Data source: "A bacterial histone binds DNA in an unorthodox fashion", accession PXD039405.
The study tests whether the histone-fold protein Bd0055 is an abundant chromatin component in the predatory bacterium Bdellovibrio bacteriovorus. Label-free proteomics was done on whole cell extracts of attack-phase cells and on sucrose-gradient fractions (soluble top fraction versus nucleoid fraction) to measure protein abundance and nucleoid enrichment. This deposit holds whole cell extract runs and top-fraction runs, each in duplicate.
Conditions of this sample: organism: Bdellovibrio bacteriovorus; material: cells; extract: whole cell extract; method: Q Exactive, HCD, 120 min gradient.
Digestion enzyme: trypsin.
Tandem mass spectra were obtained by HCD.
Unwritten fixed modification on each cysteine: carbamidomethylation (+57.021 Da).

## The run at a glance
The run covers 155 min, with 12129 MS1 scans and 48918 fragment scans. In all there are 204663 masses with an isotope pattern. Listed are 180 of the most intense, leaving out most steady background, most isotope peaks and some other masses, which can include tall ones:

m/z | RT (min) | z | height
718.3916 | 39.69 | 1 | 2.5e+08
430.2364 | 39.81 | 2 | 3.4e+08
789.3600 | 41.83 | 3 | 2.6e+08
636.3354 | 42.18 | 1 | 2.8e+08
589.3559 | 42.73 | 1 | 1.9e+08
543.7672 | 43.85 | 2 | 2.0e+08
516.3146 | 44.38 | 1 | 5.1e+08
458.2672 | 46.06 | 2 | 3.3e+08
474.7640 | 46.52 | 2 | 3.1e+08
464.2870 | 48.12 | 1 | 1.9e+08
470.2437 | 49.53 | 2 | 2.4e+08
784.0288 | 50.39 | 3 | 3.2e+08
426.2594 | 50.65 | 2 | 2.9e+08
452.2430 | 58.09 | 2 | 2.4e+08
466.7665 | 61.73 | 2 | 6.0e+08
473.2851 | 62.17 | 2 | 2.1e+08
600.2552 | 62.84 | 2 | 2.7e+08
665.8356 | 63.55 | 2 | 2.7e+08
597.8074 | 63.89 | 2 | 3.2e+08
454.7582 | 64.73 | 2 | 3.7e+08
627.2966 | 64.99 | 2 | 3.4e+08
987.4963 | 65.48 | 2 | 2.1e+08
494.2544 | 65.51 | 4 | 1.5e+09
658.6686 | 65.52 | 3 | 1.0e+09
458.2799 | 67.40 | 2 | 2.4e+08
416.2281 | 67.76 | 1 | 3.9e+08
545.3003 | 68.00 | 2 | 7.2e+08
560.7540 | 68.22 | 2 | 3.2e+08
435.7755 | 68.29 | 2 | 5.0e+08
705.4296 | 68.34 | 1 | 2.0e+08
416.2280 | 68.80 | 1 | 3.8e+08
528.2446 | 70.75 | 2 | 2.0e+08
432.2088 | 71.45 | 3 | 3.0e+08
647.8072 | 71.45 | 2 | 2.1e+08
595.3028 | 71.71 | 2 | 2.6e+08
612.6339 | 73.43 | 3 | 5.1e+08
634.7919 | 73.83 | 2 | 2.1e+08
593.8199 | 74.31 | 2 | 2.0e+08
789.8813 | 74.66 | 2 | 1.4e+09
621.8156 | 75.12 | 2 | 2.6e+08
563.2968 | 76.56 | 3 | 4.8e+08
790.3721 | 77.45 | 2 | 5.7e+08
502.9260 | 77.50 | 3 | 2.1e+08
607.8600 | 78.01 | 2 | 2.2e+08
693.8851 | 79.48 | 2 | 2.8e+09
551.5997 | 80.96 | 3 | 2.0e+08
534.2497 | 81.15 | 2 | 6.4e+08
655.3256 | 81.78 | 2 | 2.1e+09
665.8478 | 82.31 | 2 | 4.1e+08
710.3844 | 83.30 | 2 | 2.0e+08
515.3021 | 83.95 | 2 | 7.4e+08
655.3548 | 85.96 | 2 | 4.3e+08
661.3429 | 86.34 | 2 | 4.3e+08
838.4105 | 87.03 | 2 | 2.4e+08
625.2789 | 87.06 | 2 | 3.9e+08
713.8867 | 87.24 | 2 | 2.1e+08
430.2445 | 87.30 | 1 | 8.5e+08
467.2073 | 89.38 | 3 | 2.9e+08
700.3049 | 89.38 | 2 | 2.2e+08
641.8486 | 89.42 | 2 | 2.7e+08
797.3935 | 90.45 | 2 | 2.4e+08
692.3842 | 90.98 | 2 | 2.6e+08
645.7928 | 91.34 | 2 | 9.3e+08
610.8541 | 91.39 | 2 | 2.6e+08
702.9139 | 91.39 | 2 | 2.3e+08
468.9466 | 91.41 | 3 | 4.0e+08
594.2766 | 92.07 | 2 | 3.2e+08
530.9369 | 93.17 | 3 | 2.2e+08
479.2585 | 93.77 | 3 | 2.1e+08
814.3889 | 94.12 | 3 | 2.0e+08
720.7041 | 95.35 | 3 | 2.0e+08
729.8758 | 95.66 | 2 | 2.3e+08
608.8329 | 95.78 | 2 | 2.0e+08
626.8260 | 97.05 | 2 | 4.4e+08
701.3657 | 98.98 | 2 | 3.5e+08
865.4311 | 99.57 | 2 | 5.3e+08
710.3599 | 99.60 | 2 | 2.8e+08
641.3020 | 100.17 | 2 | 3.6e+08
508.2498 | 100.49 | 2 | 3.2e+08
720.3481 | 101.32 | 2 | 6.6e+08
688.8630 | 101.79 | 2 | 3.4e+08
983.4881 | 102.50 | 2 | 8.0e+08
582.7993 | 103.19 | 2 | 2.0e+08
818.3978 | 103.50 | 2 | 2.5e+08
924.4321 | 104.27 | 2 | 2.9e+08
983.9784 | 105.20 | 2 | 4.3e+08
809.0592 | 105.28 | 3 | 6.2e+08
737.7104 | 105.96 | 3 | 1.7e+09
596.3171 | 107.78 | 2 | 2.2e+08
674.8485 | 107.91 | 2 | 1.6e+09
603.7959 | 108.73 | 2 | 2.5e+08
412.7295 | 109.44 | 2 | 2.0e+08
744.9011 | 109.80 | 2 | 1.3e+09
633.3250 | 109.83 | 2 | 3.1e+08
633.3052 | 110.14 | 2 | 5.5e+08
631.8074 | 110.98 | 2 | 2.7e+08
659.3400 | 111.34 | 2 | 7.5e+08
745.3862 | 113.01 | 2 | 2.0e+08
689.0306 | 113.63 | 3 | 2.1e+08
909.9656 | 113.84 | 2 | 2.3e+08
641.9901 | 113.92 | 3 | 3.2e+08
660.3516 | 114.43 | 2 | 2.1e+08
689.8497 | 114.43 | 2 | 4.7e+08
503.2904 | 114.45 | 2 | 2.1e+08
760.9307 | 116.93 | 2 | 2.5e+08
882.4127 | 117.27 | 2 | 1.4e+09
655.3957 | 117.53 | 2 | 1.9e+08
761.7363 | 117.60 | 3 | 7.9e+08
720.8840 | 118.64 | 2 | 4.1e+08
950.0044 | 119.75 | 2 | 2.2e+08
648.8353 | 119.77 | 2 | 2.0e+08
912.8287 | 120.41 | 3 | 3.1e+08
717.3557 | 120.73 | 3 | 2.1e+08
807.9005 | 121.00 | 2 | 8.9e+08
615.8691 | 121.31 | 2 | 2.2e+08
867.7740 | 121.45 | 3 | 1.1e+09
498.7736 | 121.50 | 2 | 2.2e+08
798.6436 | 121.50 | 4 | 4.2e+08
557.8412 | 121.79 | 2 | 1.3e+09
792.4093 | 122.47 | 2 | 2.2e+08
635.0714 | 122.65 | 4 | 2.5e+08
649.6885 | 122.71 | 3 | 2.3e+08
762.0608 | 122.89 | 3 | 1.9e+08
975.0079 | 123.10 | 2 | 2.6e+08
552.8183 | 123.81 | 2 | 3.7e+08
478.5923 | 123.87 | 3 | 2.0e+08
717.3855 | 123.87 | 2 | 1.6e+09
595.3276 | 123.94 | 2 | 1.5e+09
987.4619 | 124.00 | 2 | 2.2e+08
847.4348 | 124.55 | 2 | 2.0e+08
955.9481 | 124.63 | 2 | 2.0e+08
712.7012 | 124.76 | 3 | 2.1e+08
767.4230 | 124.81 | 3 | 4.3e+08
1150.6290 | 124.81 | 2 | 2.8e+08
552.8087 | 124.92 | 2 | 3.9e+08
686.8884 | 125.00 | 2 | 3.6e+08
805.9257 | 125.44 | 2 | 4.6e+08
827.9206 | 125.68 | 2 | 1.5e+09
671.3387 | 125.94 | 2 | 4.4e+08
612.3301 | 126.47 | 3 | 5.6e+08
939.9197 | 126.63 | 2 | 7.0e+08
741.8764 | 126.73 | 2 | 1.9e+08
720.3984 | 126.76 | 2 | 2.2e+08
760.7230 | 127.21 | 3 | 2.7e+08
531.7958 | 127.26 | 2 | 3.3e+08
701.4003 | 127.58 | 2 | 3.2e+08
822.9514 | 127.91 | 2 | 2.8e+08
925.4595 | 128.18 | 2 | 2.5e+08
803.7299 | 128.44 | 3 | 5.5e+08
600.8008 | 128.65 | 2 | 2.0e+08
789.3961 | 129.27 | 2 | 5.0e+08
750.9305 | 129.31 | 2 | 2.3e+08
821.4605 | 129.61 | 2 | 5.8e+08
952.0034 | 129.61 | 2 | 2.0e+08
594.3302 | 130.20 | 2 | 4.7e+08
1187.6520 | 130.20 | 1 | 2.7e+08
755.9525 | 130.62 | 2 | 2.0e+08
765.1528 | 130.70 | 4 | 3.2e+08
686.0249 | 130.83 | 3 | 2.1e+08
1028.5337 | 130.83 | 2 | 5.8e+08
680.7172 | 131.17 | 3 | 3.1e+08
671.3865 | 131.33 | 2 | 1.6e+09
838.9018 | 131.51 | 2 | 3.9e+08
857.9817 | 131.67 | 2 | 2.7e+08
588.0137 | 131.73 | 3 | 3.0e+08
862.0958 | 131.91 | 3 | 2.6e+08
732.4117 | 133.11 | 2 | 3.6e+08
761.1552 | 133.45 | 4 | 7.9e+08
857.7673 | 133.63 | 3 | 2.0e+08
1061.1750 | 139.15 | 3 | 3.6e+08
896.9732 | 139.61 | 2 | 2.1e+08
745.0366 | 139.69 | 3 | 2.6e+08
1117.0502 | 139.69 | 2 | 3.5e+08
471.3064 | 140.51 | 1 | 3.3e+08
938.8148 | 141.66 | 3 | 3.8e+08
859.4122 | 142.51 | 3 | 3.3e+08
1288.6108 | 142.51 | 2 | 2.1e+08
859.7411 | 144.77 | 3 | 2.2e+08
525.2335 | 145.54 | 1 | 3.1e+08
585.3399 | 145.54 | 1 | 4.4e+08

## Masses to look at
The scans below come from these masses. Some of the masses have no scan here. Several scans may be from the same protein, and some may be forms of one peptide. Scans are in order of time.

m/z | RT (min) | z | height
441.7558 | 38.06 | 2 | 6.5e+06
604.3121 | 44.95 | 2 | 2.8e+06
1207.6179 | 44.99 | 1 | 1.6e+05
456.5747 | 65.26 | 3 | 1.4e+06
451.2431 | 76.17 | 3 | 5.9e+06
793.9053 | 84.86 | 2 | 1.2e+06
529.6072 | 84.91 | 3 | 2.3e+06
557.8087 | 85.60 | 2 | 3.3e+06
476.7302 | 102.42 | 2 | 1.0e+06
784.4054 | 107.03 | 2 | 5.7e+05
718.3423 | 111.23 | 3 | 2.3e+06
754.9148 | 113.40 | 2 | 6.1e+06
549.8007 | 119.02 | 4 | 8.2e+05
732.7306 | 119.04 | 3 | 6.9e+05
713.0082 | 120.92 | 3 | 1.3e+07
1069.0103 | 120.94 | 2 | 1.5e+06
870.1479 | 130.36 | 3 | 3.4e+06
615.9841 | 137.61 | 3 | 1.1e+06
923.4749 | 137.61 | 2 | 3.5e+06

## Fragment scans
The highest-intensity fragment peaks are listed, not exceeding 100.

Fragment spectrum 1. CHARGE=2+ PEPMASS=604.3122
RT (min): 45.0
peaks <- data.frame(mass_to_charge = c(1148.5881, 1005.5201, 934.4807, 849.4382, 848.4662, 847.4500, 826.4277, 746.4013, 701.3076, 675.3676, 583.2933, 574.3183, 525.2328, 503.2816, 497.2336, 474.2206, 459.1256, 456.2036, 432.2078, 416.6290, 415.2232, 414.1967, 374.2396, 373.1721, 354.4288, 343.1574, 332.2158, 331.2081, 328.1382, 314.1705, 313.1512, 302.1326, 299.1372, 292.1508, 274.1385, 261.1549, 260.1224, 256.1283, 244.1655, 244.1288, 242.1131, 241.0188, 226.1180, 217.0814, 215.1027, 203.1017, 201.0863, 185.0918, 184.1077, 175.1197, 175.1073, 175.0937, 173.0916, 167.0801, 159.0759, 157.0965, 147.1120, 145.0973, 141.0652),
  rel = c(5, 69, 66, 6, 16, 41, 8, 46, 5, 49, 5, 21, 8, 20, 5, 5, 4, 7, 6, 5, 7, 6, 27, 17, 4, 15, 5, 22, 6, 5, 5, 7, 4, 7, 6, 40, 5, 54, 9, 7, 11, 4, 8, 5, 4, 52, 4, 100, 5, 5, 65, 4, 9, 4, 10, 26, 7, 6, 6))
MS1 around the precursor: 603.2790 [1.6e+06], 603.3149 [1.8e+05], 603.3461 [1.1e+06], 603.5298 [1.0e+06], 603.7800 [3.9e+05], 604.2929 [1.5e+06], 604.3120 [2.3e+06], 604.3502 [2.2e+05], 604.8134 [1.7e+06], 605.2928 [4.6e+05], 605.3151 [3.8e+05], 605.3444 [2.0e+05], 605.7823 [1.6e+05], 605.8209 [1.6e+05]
Peak assignments:
147.1120 → y1 +K
261.1549 → y2 +N
374.2396 → y3 +I
503.2816 → y4 +E
574.3183 → y5 +A
675.3676 → y6 +T
746.4013 → y7 +A
847.4500 → y8 +T
934.4807 → y9 +S
1005.5201 → y10 +A
203.1017 → b2 +TT
274.1385 → b3 +A
244.1288 → y2-NH3
415.2232 → y8-H2O++
185.0918 → b2-H2O
256.1283 → b3-H2O
343.1574 → b4-H2O
175.1073 → a2
141.0652 → internal-AS-H2O
145.0973 → internal-TA-CO
159.0759 → internal-AS
173.0916 → internal-TA
201.0863 → internal-AE
242.1131 → internal-TAS-H2O
260.1224 → internal-TAS
302.1326 → internal-TAE
314.1705 → internal-AEI
373.1721 → internal-ATAE
Likeliest peptide: TTASTATAEINK (99%)
Protein: DNA-binding protein (Bd0908, Q6MPE7)

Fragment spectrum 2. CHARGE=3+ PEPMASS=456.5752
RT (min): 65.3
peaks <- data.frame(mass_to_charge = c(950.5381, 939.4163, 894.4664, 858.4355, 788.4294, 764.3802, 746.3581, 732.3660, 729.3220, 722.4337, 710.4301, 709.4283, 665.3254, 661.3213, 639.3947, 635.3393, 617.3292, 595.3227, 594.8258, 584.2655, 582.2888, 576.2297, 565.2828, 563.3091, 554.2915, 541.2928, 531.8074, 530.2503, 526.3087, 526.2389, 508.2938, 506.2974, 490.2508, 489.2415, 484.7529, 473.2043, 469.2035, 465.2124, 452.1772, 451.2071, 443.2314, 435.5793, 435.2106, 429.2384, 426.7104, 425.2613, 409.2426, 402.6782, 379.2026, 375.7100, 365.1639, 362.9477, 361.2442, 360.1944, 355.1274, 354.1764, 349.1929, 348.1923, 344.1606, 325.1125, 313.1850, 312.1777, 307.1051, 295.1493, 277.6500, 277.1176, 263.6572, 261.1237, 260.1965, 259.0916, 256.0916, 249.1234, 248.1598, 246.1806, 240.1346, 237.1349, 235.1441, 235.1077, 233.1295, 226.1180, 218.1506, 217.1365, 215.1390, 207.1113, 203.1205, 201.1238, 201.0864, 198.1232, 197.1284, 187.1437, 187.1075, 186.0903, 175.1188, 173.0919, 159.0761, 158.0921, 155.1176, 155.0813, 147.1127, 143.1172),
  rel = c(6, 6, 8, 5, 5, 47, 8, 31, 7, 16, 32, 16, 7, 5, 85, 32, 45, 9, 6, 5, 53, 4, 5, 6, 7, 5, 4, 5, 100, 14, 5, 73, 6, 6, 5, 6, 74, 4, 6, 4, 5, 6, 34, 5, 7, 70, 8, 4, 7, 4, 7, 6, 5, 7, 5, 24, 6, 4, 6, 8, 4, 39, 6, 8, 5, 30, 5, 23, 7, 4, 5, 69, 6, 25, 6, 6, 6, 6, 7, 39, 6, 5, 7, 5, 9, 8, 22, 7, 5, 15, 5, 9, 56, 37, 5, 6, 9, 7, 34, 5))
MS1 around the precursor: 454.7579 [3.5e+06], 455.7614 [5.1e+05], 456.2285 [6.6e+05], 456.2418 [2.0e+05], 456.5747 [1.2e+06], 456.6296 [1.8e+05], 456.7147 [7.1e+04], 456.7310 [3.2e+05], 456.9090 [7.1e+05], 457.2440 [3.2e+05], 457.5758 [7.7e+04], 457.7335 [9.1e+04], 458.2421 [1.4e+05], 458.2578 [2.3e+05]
Peak assignments:
175.1188 → y1 +R
312.1777 → y2 +H
425.2613 → y3 +I
526.3087 → y4 +T
263.6572 → y4++
639.3947 → y5 +L
226.1180 → b2 +PQ
354.1764 → b3 +Q
469.2035 → b4 +D
582.2888 → b5 +L
729.3220 → b6 +M[Oxidation]
158.0921 → y1-NH3
295.1493 → y2-NH3
508.2938 → y4-H2O
722.4337 → y6-CH4SO
950.5381 → y8-CH4SO
452.1772 → b4-NH3
665.3254 → b6-CH4SO
198.1232 → a2
554.2915 → a5
Likeliest peptide: PQQDLM[Oxidation]LTIHR (99%)
Protein: Aconitate hydratase (acnA, Q6MIH9)

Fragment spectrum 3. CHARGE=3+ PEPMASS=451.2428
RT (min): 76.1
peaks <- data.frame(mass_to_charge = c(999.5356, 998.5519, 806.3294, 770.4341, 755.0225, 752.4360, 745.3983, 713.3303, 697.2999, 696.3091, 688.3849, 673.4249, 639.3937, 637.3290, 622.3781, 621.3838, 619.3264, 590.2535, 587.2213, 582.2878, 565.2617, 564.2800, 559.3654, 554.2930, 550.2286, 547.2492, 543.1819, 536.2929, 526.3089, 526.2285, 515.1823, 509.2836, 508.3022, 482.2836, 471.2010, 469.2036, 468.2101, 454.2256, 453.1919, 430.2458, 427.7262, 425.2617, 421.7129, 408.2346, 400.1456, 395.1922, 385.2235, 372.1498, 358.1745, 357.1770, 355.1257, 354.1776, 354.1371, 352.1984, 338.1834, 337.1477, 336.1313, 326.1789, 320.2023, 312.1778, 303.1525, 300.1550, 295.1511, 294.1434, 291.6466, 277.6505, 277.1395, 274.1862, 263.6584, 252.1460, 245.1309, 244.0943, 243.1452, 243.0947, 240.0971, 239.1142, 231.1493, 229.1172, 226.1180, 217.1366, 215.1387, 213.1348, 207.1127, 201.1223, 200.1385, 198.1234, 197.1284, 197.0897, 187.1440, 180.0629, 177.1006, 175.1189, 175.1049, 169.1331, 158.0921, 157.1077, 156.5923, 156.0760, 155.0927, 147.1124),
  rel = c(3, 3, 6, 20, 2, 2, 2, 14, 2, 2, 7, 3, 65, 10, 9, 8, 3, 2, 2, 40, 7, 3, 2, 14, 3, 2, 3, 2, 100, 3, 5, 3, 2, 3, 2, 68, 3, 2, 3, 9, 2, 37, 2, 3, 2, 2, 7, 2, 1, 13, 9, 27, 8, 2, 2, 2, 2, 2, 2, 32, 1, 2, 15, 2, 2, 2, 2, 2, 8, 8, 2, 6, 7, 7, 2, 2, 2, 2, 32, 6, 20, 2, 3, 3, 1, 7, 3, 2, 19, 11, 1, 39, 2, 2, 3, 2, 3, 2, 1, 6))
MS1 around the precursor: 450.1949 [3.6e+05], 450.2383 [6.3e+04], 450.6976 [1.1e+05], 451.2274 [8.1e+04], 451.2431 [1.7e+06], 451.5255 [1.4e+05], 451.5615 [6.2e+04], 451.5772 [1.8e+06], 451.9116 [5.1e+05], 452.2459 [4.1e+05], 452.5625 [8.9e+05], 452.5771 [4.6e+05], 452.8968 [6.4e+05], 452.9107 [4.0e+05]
Relative to scan 2, the neutral mass is about 16.00 Da lighter. The peaks in common include scan 2's b4, b5, y1, y2, y3, y4, y4++ and y5. Shifted by that mass: scan 2's b6 to 713.3303.
Peak assignments:
175.1189 → y1 +R
312.1778 → y2 +H
156.5923 → y2++
425.2617 → y3 +I
213.1348 → y3++
526.3089 → y4 +T
263.6584 → y4++
639.3937 → y5 +L
320.2023 → y5++
770.4341 → y6 +M
998.5519 → y8 +DL
226.1180 → b2 +PQ
354.1776 → b3 +Q
469.2036 → b4 +D
582.2878 → b5 +L
713.3303 → b6 +M
157.1077 → y1-H2O
158.0921 → y1-NH3
295.1511 → y2-NH3
408.2346 → y3-NH3
508.3022 → y4-H2O
509.2836 → y4-NH3
621.3838 → y5-H2O
619.3264 → y10-NH3++
337.1477 → b3-NH3
564.2800 → b5-H2O
565.2617 → b5-NH3
696.3091 → b6-NH3
198.1234 → a2
326.1789 → a3
554.2930 → a5
187.1440 → internal-LT-CO
197.1284 → internal-LT-H2O
201.1223 → internal-DL-CO
215.1387 → internal-LT
217.1366 → internal-LM-CO
229.1172 → internal-DL
244.0943 → internal-QD
245.1309 → internal-LM
352.1984 → internal-TIH
357.1770 → internal-QDL
372.1498 → internal-QQD
Likeliest peptide: PQQDLMLTIHR (99%)
Protein: Aconitate hydratase (acnA, Q6MIH9)

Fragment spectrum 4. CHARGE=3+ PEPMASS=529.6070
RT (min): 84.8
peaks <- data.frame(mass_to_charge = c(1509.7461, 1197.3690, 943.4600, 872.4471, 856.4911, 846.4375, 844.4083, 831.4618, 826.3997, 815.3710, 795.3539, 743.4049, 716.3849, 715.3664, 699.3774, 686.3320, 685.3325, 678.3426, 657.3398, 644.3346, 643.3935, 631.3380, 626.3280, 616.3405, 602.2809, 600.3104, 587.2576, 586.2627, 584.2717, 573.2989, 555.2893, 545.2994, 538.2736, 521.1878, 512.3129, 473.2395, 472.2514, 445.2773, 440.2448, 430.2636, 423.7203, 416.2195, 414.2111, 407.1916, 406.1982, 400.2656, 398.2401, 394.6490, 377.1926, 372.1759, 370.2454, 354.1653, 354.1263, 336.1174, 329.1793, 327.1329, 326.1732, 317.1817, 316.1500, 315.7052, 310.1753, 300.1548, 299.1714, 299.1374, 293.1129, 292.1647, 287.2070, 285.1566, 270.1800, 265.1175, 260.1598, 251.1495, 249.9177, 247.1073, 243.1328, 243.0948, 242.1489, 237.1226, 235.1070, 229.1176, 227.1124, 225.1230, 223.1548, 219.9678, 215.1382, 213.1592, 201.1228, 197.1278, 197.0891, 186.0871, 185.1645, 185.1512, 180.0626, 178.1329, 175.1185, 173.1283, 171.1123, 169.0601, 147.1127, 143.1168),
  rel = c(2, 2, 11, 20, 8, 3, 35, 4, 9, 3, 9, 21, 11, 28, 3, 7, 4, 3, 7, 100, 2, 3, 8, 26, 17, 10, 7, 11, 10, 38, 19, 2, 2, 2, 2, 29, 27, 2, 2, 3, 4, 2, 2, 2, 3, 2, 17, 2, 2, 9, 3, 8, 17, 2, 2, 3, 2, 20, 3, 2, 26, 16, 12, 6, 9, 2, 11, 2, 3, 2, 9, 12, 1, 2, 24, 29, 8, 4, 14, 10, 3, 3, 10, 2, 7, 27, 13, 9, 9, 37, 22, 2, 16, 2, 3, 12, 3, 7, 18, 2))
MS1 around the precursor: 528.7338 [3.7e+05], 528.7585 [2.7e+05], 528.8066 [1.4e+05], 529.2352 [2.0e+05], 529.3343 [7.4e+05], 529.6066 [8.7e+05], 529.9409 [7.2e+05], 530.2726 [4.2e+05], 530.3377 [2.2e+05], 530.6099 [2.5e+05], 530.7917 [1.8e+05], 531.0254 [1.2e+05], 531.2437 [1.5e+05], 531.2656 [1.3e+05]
Peak assignments:
147.1127 → y1 +K
310.1753 → y2 +Y
473.2395 → y3 +Y
237.1226 → y3++
602.2809 → y4 +E
715.3664 → y5 +L
844.4083 → y6 +E
472.2514 → b4
573.2989 → b5 +T
644.3346 → b6 +A
743.4049 → b7 +V
872.4471 → b8 +E
292.1647 → y2-H2O
584.2717 → y4-H2O
826.3997 → y6-H2O
227.1124 → b2-NH3
555.2893 → b5-H2O
626.3280 → b6-H2O
616.3405 → a6
143.1168 → internal-AV-CO
171.1123 → internal-AV
201.1228 → internal-ID-CO
215.1382 → internal-EL-CO
225.1230 → internal-EL-H2O
229.1176 → internal-ID
243.1328 → internal-EL
265.1175 → internal-EY-CO
293.1129 → internal-EY
299.1374 → internal-YY-CO
300.1548 → internal-AVE
327.1329 → internal-YY
354.1653 → internal-ELE-H2O
372.1759 → internal-ELE
406.1982 → internal-LEY
Likeliest peptide: SRIDTAVELEYYK (99%)
Protein: Aconitate hydratase (acnA, Q6MIH9)

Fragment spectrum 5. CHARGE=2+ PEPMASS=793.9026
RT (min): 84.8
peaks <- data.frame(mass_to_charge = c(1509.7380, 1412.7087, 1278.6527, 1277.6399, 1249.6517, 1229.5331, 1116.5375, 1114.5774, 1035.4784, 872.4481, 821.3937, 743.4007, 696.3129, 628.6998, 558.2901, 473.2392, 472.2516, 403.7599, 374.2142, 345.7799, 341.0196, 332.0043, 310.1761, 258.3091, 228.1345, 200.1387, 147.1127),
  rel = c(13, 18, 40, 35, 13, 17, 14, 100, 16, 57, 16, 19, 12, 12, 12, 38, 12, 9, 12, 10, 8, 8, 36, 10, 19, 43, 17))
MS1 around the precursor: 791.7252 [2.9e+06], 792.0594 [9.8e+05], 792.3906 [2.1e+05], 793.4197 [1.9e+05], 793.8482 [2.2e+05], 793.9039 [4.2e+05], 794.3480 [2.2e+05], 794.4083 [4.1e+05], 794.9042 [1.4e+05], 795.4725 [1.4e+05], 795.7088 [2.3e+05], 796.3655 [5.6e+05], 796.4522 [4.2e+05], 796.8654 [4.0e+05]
Same neutral mass as scan 4, at another charge and at about the same time. Shared peaks include scan 4's b4, b7, b8, y1, y2 and y3.
Peak assignments:
147.1127 → y1 +K
310.1761 → y2 +Y
473.2392 → y3 +Y
558.2901 → y9++
472.2516 → b4
743.4007 → b7 +TAV
872.4481 → b8 +E
1114.5774 → b10 +LE
1277.6399 → b11 +Y
1278.6527 → b11 13C
Likeliest peptide: SRIDTAVELEYYK (90%)
Protein: Aconitate hydratase (acnA, Q6MIH9)

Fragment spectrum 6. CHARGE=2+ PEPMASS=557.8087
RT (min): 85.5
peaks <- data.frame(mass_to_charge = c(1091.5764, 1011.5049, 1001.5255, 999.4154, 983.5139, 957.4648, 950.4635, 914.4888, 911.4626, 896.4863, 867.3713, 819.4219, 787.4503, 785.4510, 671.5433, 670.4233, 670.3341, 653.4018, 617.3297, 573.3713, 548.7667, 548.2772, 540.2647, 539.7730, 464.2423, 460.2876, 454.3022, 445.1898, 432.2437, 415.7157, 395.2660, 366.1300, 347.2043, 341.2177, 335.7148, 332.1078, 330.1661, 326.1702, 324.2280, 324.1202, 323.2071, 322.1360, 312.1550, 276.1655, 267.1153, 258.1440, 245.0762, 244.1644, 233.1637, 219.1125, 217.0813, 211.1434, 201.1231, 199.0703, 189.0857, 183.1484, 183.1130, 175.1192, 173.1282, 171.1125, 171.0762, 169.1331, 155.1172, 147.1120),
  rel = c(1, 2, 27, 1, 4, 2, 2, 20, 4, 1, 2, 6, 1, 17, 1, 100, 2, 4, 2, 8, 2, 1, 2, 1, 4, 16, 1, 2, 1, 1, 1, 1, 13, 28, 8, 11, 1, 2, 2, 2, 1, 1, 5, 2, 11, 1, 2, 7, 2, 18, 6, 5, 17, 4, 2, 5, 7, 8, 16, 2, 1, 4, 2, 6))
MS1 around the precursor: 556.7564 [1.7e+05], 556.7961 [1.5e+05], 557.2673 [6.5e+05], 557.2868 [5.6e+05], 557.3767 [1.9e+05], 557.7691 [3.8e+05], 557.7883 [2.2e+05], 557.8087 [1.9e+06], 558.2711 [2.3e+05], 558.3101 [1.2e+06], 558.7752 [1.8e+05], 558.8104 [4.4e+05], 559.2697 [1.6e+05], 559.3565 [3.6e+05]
Peak assignments:
175.1192 → y1 +R
276.1655 → y2 +T
347.2043 → y3 +A
460.2876 → y4 +L
573.3713 → y5 +L
670.4233 → y6 +P
335.7148 → y6++
785.4510 → y7 +D
914.4888 → y8 +E
1001.5255 → y9 +S
201.1231 → b2 +LS
330.1661 → b3 +E
445.1898 → b4 +D
653.4018 → y6-NH3
896.4863 → y8-H2O
983.5139 → y9-H2O
183.1130 → b2-H2O
312.1550 → b3-H2O
173.1282 → a2
183.1484 → internal-PL-CO
189.0857 → internal-SE-CO
199.0703 → internal-SE-H2O
211.1434 → internal-PL
217.0813 → internal-SE
245.0762 → internal-ED
324.2280 → internal-PLL
326.1702 → internal-DPL
332.1078 → internal-SED
395.2660 → internal-PLLA
Likeliest peptide: LSEDPLLATR (99%)
Protein: Threonylcarbamoyl-AMP synthase (Bd0344, Q6MQW0)
Likely also present: YMDYSLPPK, 2+, precursor 557.27. Ions: y1 147.1120, y2 244.1644, y3 341.2177, y4 454.3022, y7 819.4219, y8 950.4635

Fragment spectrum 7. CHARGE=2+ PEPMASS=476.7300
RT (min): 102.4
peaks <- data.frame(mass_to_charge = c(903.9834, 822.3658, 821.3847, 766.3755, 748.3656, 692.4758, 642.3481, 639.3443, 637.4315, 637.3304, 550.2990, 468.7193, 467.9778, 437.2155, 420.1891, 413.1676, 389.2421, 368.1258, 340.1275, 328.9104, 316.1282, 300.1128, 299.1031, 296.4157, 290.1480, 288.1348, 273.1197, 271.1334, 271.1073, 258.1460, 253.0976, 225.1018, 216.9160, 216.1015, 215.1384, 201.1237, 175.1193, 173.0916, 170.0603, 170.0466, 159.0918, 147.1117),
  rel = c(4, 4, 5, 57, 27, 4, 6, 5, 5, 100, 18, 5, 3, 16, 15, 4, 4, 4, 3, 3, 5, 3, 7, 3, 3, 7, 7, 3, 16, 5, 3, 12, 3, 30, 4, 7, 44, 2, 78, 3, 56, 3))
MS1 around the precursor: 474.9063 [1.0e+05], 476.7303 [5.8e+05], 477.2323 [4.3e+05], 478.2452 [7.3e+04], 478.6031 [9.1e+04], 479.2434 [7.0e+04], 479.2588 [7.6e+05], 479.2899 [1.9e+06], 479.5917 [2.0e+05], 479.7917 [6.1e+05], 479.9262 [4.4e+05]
Peak assignments:
175.1193 → y1 +R
290.1480 → y2 +D
437.2155 → y3 +F
550.2990 → y4 +L
637.3304 → y5 +S
766.3755 → y6 +E
316.1282 → b2 +WE
273.1197 → y2-NH3
420.1891 → y3-NH3
748.3656 → y6-H2O
288.1348 → a2
201.1237 → internal-SL
159.0918 → imm W
Likeliest peptide: WESLFDR (99%)
Protein: Threonylcarbamoyl-AMP synthase (Bd0344, Q6MQW0)

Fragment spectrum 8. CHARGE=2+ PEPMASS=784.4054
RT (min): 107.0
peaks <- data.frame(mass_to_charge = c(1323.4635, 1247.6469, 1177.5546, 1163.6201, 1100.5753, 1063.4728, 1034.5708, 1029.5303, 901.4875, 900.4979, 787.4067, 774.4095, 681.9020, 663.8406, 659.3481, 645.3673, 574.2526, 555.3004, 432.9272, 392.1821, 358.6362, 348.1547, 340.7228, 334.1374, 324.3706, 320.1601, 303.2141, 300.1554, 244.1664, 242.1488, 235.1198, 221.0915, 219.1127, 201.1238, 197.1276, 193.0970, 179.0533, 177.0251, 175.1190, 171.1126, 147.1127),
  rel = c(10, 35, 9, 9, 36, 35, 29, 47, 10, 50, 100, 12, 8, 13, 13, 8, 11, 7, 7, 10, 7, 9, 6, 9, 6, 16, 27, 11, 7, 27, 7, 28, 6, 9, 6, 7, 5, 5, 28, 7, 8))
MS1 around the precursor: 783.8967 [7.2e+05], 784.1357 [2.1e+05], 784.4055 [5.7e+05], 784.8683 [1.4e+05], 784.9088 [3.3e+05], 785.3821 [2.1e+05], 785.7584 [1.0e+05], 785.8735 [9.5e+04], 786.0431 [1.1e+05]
Peak assignments:
175.1190 → y1 +R
303.2141 → y2 +K
645.3673 → y5 +QVD
774.4095 → y6 +E
1034.5708 → y8 +FI
663.8406 → y10++ +YE
171.1126 → b2 +GL
242.1488 → b3 +A
Likeliest peptide: GLAYEFIEQVDKR (90%)
Protein: Threonylcarbamoyl-AMP synthase (Bd0344, Q6MQW0)
Likely also present: YGVFAEIGAGQEVAR, 2+, precursor 783.90. Ions: b2 221.0915, b3 320.1601, y6 659.3481, y8 787.4067, y10 1029.5303, y11 1100.5753, y12 1247.6469

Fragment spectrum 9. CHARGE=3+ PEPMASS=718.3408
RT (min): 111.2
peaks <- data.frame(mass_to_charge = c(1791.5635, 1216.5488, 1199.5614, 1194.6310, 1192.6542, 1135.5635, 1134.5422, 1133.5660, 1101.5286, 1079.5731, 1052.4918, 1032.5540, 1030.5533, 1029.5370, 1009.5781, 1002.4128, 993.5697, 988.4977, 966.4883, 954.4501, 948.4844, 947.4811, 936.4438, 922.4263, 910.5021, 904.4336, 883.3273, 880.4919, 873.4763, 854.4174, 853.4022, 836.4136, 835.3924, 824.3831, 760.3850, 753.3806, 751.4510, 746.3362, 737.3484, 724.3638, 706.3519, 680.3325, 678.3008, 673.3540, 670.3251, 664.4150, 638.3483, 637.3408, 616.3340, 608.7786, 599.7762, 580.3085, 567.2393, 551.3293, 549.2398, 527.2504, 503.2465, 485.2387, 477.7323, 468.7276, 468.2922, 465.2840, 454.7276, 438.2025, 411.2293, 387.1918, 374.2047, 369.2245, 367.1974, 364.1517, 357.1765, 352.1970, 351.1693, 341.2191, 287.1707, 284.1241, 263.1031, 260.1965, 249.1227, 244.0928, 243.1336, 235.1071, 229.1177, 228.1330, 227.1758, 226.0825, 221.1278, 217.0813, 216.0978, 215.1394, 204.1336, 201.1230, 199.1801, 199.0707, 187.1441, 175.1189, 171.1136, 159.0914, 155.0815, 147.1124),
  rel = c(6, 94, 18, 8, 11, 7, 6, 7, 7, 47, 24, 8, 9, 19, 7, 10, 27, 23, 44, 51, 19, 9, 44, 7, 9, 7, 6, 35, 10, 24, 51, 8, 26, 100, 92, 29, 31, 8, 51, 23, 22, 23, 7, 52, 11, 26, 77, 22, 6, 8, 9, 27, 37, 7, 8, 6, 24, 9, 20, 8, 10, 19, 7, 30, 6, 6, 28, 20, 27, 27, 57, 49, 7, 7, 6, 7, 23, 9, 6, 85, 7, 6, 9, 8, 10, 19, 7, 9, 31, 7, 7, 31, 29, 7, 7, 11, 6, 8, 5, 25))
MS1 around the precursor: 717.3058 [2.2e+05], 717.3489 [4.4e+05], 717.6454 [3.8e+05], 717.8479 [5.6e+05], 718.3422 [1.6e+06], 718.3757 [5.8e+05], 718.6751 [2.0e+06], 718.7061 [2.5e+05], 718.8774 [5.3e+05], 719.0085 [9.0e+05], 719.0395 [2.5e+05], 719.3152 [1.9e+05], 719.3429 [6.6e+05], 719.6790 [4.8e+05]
Peak assignments:
147.1124 → y1 +K
351.1693 → y3 +GM[Oxidation]
438.2025 → y4 +S
567.2393 → y5 +E
284.1241 → y5++
680.3325 → y6 +I
737.3484 → y7 +G
824.3831 → y8 +S
1052.4918 → y10 +DI
1199.5614 → y11 +F
215.1394 → b2 +TL
352.1970 → b3 +H
465.2840 → b4 +L
580.3085 → b5 +D
637.3408 → b6 +G
724.3638 → b7 +S
853.4022 → b8 +E
954.4501 → b9 +T
477.7323 → b9++
1101.5286 → b10 +F
1216.5488 → b11 +D
608.7786 → b11++
287.1707 → y3-CH4SO
374.2047 → y4-CH4SO
503.2465 → y5-CH4SO
549.2398 → y5-H2O
616.3340 → y6-CH4SO
673.3540 → y7-CH4SO
760.3850 → y8-CH4SO
988.4977 → y10-CH4SO
1135.5635 → y11-CH4SO
706.3519 → b7-H2O
835.3924 → b8-H2O
936.4438 → b9-H2O
468.7276 → b9-H2O++
599.7762 → b11-H2O++
187.1441 → a2
364.1517 → internal-TFD
Likeliest peptide: TLHLDGSETFDISGIESGM[Oxidation]K (99%)
Protein: Aconitate hydratase (acnA, Q6MIH9)

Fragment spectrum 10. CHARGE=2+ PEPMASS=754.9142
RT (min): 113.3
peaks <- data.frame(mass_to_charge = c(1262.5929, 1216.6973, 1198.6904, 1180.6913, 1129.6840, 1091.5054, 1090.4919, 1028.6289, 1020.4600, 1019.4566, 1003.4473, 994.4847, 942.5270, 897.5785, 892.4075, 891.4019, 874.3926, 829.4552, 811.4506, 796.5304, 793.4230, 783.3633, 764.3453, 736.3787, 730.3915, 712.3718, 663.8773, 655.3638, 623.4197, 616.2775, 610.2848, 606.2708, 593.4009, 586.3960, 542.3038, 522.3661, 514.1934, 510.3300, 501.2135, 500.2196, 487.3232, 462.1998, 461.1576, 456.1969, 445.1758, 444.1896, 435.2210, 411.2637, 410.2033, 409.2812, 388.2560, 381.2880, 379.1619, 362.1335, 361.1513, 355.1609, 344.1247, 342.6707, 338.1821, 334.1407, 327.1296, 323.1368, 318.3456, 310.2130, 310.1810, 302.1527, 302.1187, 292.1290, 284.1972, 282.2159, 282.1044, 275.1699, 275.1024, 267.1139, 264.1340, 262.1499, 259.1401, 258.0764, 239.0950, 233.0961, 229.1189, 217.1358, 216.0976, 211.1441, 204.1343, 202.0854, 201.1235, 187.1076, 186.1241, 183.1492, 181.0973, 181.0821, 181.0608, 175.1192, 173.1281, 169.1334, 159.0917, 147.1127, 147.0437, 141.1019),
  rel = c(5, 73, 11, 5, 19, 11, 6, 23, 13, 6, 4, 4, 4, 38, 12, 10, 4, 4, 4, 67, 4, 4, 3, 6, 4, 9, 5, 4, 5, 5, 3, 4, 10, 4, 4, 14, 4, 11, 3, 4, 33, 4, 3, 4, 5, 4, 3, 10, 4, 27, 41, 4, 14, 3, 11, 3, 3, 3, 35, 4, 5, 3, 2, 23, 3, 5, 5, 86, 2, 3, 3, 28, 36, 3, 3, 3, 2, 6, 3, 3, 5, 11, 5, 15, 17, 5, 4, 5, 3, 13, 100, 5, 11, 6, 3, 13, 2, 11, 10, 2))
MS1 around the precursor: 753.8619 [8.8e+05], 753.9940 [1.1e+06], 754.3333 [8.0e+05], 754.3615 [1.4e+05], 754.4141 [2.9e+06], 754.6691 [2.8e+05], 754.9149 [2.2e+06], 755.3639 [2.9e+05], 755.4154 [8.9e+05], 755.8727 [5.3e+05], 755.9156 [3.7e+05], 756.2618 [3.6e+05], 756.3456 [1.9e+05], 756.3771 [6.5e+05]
Peak assignments:
147.1127 → y1 +K
204.1343 → y2 +G
275.1699 → y3 +A
388.2560 → y4 +I
487.3232 → y5 +V
586.3960 → y6 +V
796.5304 → y8 +PL
897.5785 → y9 +T
1028.6289 → y10 +M
1216.6973 → y12 +ST
292.1290 → b2 +YQ
379.1619 → b3 +S
186.1241 → y2-H2O
187.1076 → y2-NH3
1198.6904 → y12-H2O
663.8773 → y13-H2O++
275.1024 → b2-NH3
361.1513 → b3-H2O
362.1335 → b3-NH3
462.1998 → b4-H2O
264.1340 → a2
183.1492 → internal-PL-CO
211.1441 → internal-PL
216.0976 → internal-QS
233.0961 → internal-TM
284.1972 → internal-VIA
310.2130 → internal-PLV
334.1407 → internal-TMT
409.2812 → internal-PLVV
411.2637 → internal-TPLV
522.3661 → internal-PLVVI
593.4009 → internal-PLVVIA
Likeliest peptide: YQSTMTPLVVIAGK picked at isotope +1 (99%)
Protein: Aconitate hydratase (acnA, Q6MIH9)

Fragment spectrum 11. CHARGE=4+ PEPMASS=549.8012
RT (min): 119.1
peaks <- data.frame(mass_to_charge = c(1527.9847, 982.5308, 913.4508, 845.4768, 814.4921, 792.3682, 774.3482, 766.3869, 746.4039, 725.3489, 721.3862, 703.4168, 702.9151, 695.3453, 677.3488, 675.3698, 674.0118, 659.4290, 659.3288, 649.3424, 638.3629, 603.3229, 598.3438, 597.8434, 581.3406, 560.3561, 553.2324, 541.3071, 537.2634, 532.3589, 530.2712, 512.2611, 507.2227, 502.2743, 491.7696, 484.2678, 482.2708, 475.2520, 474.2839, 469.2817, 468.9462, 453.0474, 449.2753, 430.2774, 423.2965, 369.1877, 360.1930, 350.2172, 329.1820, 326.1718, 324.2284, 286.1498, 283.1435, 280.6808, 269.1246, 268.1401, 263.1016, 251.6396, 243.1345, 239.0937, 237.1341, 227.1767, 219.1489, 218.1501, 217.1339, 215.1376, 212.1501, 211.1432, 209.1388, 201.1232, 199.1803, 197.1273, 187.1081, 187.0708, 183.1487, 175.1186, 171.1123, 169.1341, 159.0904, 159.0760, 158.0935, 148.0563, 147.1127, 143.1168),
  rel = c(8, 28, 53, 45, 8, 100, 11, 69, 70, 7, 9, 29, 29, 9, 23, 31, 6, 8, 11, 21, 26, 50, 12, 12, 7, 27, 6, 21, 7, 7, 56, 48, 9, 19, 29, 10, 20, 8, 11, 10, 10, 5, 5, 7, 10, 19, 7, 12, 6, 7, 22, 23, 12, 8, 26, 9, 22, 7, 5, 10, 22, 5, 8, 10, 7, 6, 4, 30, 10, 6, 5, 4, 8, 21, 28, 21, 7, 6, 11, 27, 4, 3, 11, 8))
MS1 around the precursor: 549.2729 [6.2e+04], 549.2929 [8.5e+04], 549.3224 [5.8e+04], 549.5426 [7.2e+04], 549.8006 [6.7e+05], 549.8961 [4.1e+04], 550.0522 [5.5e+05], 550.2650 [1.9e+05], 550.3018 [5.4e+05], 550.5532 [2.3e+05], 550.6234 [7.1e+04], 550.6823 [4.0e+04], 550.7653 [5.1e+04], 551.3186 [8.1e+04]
Peak assignments:
147.1127 → y1 +K
218.1501 → y2 +A
475.2520 → y4 +EQ
675.3698 → y6 +SI
746.4039 → y7 +A
845.4768 → y8 +V
982.5308 → y9 +H
491.7696 → y9++
541.3071 → y10++ +V
597.8434 → y11++ +I
702.9151 → y13++ +PL
468.9462 → y13+++
286.1498 → b2 +ER
530.2712 → b4 +PF
677.3488 → b5 +F
792.3682 → b6 +D
484.2678 → b12+++
201.1232 → y2-NH3
329.1820 → y3-NH3
268.1401 → b2-H2O
269.1246 → b2-NH3
512.2611 → b4-H2O
659.3288 → b5-H2O
502.2743 → a4
649.3424 → a5
143.1168 → internal-VA-CO
159.0760 → internal-AS
171.1123 → internal-VA
183.1487 → internal-PL-CO
199.1803 → internal-LI-CO
209.1388 → internal-VH-CO
211.1432 → internal-PL
215.1376 → internal-IE-CO
227.1767 → internal-LI
237.1341 → internal-VH
243.1345 → internal-IE
263.1016 → internal-FD
324.2284 → internal-PLI
326.1718 → internal-DPL
350.2172 → internal-IVH
423.2965 → internal-PLIV
507.2227 → internal-PFFD
560.3561 → internal-PLIVH
659.4290 → internal-PLIVHV
469.2817 → y13+++ 13C
598.3438 → y11++ 13C
703.4168 → y13++ 13C
Likeliest peptide: ERPFFDPLIVHVASIEQAK (99%)
Protein: Threonylcarbamoyl-AMP synthase (Bd0344, Q6MQW0)

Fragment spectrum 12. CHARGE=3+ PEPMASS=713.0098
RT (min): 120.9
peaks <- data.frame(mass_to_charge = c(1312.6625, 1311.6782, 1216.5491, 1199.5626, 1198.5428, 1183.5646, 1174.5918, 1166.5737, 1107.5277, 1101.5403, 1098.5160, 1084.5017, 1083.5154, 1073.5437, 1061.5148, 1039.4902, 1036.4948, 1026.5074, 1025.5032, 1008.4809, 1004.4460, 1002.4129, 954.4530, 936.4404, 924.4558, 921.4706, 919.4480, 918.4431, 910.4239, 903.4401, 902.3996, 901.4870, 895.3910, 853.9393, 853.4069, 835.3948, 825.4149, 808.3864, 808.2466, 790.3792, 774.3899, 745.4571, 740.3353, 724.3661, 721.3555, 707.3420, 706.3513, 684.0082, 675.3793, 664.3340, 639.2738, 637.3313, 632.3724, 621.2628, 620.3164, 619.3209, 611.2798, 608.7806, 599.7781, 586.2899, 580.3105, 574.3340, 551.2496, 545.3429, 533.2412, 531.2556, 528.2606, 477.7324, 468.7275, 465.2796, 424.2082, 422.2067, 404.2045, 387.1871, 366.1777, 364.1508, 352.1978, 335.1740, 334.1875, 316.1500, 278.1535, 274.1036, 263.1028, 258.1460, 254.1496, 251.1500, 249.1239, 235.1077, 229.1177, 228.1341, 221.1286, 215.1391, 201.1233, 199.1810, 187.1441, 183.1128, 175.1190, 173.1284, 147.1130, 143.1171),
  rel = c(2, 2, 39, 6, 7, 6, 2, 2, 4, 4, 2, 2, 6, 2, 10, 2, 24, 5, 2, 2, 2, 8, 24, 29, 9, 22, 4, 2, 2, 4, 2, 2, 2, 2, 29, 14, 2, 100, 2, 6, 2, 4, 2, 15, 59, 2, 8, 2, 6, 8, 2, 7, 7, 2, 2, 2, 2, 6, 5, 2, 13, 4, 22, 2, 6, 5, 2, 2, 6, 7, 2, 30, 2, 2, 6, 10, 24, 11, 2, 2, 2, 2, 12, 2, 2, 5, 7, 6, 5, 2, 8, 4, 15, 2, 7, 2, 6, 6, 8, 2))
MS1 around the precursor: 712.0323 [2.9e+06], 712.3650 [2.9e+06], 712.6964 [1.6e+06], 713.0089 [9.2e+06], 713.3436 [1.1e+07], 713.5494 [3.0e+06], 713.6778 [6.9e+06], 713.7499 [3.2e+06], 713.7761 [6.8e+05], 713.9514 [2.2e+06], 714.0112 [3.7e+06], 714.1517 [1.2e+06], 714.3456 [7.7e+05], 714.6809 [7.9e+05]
Against scan 9, this peptide measures about 15.99 Da lighter. Shared peaks include that scan's b6, b7, b8, b9, b9++, b11, b11++ and y1. Moved by the same mass: scan 9's y3 to 335.1740, y4 to 422.2067, y5 to 551.2496, y6 to 664.3340, y7 to 721.3555.
Peak assignments:
147.1130 → y1 +K
278.1535 → y2 +M
335.1740 → y3 +G
422.2067 → y4 +S
551.2496 → y5 +E
664.3340 → y6 +I
721.3555 → y7 +G
808.3864 → y8 +S
921.4706 → y9 +I
1036.4948 → y10 +D
1183.5646 → y11 +F
215.1391 → b2 +TL
352.1978 → b3 +H
465.2796 → b4 +L
580.3105 → b5 +D
637.3313 → b6 +G
724.3661 → b7 +S
853.4069 → b8 +E
954.4530 → b9 +T
477.7324 → b9++
1216.5491 → b11 +FD
608.7806 → b11++
533.2412 → y5-H2O
790.3792 → y8-H2O
334.1875 → b3-H2O
619.3209 → b6-H2O
706.3513 → b7-H2O
835.3948 → b8-H2O
936.4404 → b9-H2O
468.7275 → b9-H2O++
1083.5154 → b10-H2O
1198.5428 → b11-H2O
599.7781 → b11-H2O++
187.1441 → a2
825.4149 → a8
173.1284 → internal-IS-CO
183.1128 → internal-IS-H2O
201.1233 → internal-IS
221.1286 → internal-TF-CO
229.1177 → internal-LD
235.1077 → internal-FD-CO
249.1239 → internal-TF
251.1500 → internal-LH
258.1460 → internal-ISG
263.1028 → internal-FD
274.1036 → internal-GSE
316.1500 → internal-DIS
364.1508 → internal-TFD
366.1777 → internal-HLD
387.1871 → internal-SGIE
Likeliest peptide: TLHLDGSETFDISGIESGMK (99%)
Protein: Aconitate hydratase (acnA, Q6MIH9)

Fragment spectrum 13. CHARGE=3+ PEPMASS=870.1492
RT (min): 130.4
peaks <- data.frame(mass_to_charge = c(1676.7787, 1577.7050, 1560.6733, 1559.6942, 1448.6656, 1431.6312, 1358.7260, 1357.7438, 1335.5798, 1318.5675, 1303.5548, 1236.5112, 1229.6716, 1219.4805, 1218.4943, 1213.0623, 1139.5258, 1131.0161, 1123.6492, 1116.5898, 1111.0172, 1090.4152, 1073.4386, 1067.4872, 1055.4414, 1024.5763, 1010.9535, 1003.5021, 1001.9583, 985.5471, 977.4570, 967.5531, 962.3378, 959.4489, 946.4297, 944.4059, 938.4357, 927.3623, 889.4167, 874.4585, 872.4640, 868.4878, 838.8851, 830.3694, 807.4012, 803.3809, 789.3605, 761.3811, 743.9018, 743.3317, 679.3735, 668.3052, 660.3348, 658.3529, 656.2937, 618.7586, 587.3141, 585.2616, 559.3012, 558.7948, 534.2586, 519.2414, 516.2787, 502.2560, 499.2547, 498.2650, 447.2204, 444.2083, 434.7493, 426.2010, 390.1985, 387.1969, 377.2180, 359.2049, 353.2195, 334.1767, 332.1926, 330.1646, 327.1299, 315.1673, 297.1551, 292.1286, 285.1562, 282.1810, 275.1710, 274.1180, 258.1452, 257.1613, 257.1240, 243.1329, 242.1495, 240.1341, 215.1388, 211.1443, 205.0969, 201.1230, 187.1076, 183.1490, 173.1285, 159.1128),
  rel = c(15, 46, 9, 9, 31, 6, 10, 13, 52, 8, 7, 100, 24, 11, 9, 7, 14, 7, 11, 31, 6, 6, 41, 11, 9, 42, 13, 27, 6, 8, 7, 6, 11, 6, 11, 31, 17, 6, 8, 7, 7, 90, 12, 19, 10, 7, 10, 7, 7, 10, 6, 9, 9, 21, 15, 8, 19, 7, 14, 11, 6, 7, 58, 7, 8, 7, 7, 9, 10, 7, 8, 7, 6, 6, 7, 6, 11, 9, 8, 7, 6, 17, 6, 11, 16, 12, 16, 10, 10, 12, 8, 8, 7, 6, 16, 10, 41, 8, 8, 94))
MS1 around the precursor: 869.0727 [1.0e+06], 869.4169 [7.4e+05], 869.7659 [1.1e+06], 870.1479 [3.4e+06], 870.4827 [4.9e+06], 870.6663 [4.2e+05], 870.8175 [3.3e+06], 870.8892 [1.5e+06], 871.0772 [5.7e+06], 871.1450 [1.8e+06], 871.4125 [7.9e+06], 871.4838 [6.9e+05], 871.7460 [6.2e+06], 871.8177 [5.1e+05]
Peak assignments:
332.1926 → y3 +ANK
516.2787 → y5 +PS
587.3141 → y6 +A
658.3529 → y7 +A
868.4878 → y9 +PL
434.7493 → y9++
967.5531 → y10 +V
1024.5763 → y11 +G
1123.6492 → y12 +V
761.3811 → b7
874.4585 → b8 +L
1003.5021 → b9 +E
502.2560 → b9++
1116.5898 → b10 +L
558.7948 → b10++
1229.6716 → b11 +L
1357.7438 → b12 +Q
679.3735 → b12++
315.1673 → y3-NH3
498.2650 → y5-H2O
499.2547 → y5-NH3
285.1562 → y6-H2O++
377.2180 → y8-H2O++
240.1341 → internal-AAP
282.1810 → internal-PLA
353.2195 → internal-VGVP
559.3012 → internal-PNHPL
Likeliest peptide: MPNHPLALELLQQVGVPLAAPSANK (99%)
Protein: Threonylcarbamoyl-AMP synthase (Bd0344, Q6MQW0)
Likely also present: SVFGSLENTVELVYENSSHEDQK, 3+, precursor 871.08. Ions: b2 187.1076, y2 275.1710, b3 334.1767, y3 390.1985, y4 519.2414, y6 743.3317, y7 830.3694, y8 944.4059, y10 1236.5112, y11 1335.5798, y12 1448.6656, y13 1577.7050, y14 1676.7787

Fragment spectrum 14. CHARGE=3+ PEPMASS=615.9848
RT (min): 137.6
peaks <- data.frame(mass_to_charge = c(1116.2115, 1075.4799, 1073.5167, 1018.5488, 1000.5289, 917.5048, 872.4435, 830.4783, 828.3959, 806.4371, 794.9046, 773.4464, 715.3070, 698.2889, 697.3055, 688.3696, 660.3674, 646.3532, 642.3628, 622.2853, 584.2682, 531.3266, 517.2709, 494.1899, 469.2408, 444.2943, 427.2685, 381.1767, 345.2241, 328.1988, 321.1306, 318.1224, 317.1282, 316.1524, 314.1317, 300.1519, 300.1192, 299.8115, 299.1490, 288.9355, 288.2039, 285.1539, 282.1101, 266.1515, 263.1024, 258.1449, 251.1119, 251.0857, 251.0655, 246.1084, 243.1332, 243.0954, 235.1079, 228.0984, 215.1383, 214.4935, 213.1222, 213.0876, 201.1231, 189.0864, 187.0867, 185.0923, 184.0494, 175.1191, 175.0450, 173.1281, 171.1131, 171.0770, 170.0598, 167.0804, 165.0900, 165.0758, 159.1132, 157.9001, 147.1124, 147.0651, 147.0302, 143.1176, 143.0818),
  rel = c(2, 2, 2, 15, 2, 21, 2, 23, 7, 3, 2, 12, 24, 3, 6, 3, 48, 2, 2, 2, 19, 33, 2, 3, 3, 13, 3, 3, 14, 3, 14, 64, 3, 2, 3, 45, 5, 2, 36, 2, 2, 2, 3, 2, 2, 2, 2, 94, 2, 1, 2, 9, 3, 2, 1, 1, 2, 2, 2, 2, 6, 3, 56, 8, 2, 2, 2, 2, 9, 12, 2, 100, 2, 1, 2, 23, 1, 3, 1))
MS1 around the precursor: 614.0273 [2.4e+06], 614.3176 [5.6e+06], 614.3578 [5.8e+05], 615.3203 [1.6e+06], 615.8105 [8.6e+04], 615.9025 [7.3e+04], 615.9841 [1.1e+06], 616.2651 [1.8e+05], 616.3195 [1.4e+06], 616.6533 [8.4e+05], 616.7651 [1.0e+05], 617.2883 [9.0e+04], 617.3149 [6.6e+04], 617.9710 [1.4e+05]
Peak assignments:
175.1191 → y1 +R
288.2039 → y2 +I
345.2241 → y3 +G
444.2943 → y4 +V
531.3266 → y5 +S
660.3674 → y6 +E
773.4464 → y7 +L
830.4783 → y8 +G
917.5048 → y9 +S
1018.5488 → y10 +T
213.0876 → b2 +DP
300.1192 → b3 +S
584.2682 → b6 +VNA
715.3070 → b7 +M
828.3959 → b8 +I
328.1988 → y3-NH3
427.2685 → y4-NH3
642.3628 → y6-H2O
282.1101 → b3-H2O
381.1767 → b4-H2O
697.3055 → b7-H2O
698.2889 → b7-NH3
185.0923 → a2
228.0984 → internal-TSG-H2O
246.1084 → internal-TSG
258.1449 → internal-SGL
285.1539 → internal-VNA
316.1524 → internal-ESV
317.1282 → internal-NAM
469.2408 → internal-PSVNA
Likeliest peptide: DPSVNAMITSGLESVGIR (99%)
Protein: Threonylcarbamoyl-AMP synthase (Bd0344, Q6MQW0)

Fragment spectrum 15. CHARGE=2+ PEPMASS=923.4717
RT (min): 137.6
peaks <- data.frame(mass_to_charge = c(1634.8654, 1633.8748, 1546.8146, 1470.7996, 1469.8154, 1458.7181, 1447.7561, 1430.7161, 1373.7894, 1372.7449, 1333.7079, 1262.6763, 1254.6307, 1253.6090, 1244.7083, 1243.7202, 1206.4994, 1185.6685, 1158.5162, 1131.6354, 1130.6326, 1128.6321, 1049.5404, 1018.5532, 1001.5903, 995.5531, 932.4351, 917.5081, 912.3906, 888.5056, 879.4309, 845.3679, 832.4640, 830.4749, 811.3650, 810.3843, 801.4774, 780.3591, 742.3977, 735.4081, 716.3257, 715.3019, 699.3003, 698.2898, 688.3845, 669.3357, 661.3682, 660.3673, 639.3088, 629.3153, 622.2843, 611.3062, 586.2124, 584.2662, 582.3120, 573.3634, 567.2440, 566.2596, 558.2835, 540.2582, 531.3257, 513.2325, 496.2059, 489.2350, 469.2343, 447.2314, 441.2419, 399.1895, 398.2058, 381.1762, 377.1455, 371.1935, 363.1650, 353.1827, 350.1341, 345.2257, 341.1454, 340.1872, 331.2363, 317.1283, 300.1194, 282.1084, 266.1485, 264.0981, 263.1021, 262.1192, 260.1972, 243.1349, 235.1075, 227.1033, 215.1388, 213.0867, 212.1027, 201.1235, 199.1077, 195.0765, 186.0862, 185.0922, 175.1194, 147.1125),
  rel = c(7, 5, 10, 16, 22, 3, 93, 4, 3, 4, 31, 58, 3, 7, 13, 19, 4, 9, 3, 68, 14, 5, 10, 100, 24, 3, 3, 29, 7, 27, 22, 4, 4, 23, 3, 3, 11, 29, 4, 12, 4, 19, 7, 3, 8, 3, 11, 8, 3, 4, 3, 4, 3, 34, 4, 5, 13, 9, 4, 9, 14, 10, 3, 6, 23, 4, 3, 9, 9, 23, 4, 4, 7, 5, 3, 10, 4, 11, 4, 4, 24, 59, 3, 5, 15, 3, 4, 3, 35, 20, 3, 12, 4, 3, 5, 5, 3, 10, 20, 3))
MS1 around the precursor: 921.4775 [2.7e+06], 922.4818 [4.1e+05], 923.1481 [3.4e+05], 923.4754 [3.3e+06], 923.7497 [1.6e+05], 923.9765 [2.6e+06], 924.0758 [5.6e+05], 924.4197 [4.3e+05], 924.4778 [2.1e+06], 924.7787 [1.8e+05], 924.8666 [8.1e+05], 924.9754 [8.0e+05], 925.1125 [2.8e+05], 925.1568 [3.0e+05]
The same neutral mass as scan 14, at another charge and at about the same time. Shared peaks include scan 14's b7, y1, y3, y5, y6, y8, y9 and y10.
Peak assignments:
175.1194 → y1 +R
345.2257 → y3 +GI
531.3257 → y5 +SV
660.3673 → y6 +E
830.4749 → y8 +GL
917.5081 → y9 +S
1018.5532 → y10 +T
1131.6354 → y11 +I
1262.6763 → y12 +M
1333.7079 → y13 +A
1447.7561 → y14 +N
1546.8146 → y15 +V
1633.8748 → y16 +S
213.0867 → b2 +DP
300.1194 → b3 +S
399.1895 → b4 +V
513.2325 → b5 +N
584.2662 → b6 +A
715.3019 → b7 +M
1430.7161 → y14-NH3
195.0765 → b2-H2O
282.1084 → b3-H2O
381.1762 → b4-H2O
496.2059 → b5-NH3
566.2596 → b6-H2O
567.2440 → b6-NH3
698.2898 → b7-NH3
810.3843 → b8-H2O
811.3650 → b8-NH3
185.0922 → a2
371.1935 → a4
186.0862 → internal-NA
215.1388 → internal-IT
243.1349 → internal-LE
317.1283 → internal-NAM
398.2058 → internal-PSVN
1634.8654 → y16 13C
Likeliest peptide: DPSVNAMITSGLESVGIR (99%)
Protein: Threonylcarbamoyl-AMP synthase (Bd0344, Q6MQW0)

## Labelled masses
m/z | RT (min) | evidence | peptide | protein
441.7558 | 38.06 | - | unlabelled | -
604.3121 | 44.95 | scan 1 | TTASTATAEINK | DNA-binding protein (Q6MPE7)
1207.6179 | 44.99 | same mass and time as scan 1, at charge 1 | TTASTATAEINK | DNA-binding protein (Q6MPE7)
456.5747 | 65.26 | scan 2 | PQQDLM[Oxidation]LTIHR | acnA
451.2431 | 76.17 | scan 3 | PQQDLMLTIHR | acnA
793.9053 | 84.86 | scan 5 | SRIDTAVELEYYK | acnA
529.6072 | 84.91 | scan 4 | SRIDTAVELEYYK | acnA
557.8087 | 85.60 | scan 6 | LSEDPLLATR | Threonylcarbamoyl-AMP synthase (Q6MQW0)
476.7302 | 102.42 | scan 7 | WESLFDR | Threonylcarbamoyl-AMP synthase (Q6MQW0)
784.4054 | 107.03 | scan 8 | GLAYEFIEQVDKR | Threonylcarbamoyl-AMP synthase (Q6MQW0)
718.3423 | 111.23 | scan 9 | TLHLDGSETFDISGIESGM[Oxidation]K | acnA
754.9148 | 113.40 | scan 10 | YQSTMTPLVVIAGK picked at isotope +1 | acnA
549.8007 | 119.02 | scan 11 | ERPFFDPLIVHVASIEQAK | Threonylcarbamoyl-AMP synthase (Q6MQW0)
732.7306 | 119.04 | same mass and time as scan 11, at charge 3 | ERPFFDPLIVHVASIEQAK | Threonylcarbamoyl-AMP synthase (Q6MQW0)
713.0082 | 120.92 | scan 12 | TLHLDGSETFDISGIESGMK | acnA
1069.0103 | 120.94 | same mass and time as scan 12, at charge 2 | TLHLDGSETFDISGIESGMK | acnA
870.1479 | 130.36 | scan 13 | MPNHPLALELLQQVGVPLAAPSANK | Threonylcarbamoyl-AMP synthase (Q6MQW0)
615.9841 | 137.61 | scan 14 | DPSVNAMITSGLESVGIR | Threonylcarbamoyl-AMP synthase (Q6MQW0)
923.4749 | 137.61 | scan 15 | DPSVNAMITSGLESVGIR | Threonylcarbamoyl-AMP synthase (Q6MQW0)

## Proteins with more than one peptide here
- Scans 2, 3, 4, 5, 9, 10 and 12: 4 peptides of Aconitate hydratase (acnA, Q6MIH9). These scans cover residues 760-773, 827-857 and 869-881 of its 894 residues.
- Scans 6, 7, 8, 11, 13, 14 and 15: 6 peptides of Threonylcarbamoyl-AMP synthase (Bd0344, Q6MQW0). These scans cover residues 49-67, 96-138, 208-220, 284-293 and 323-329 of its 338 residues.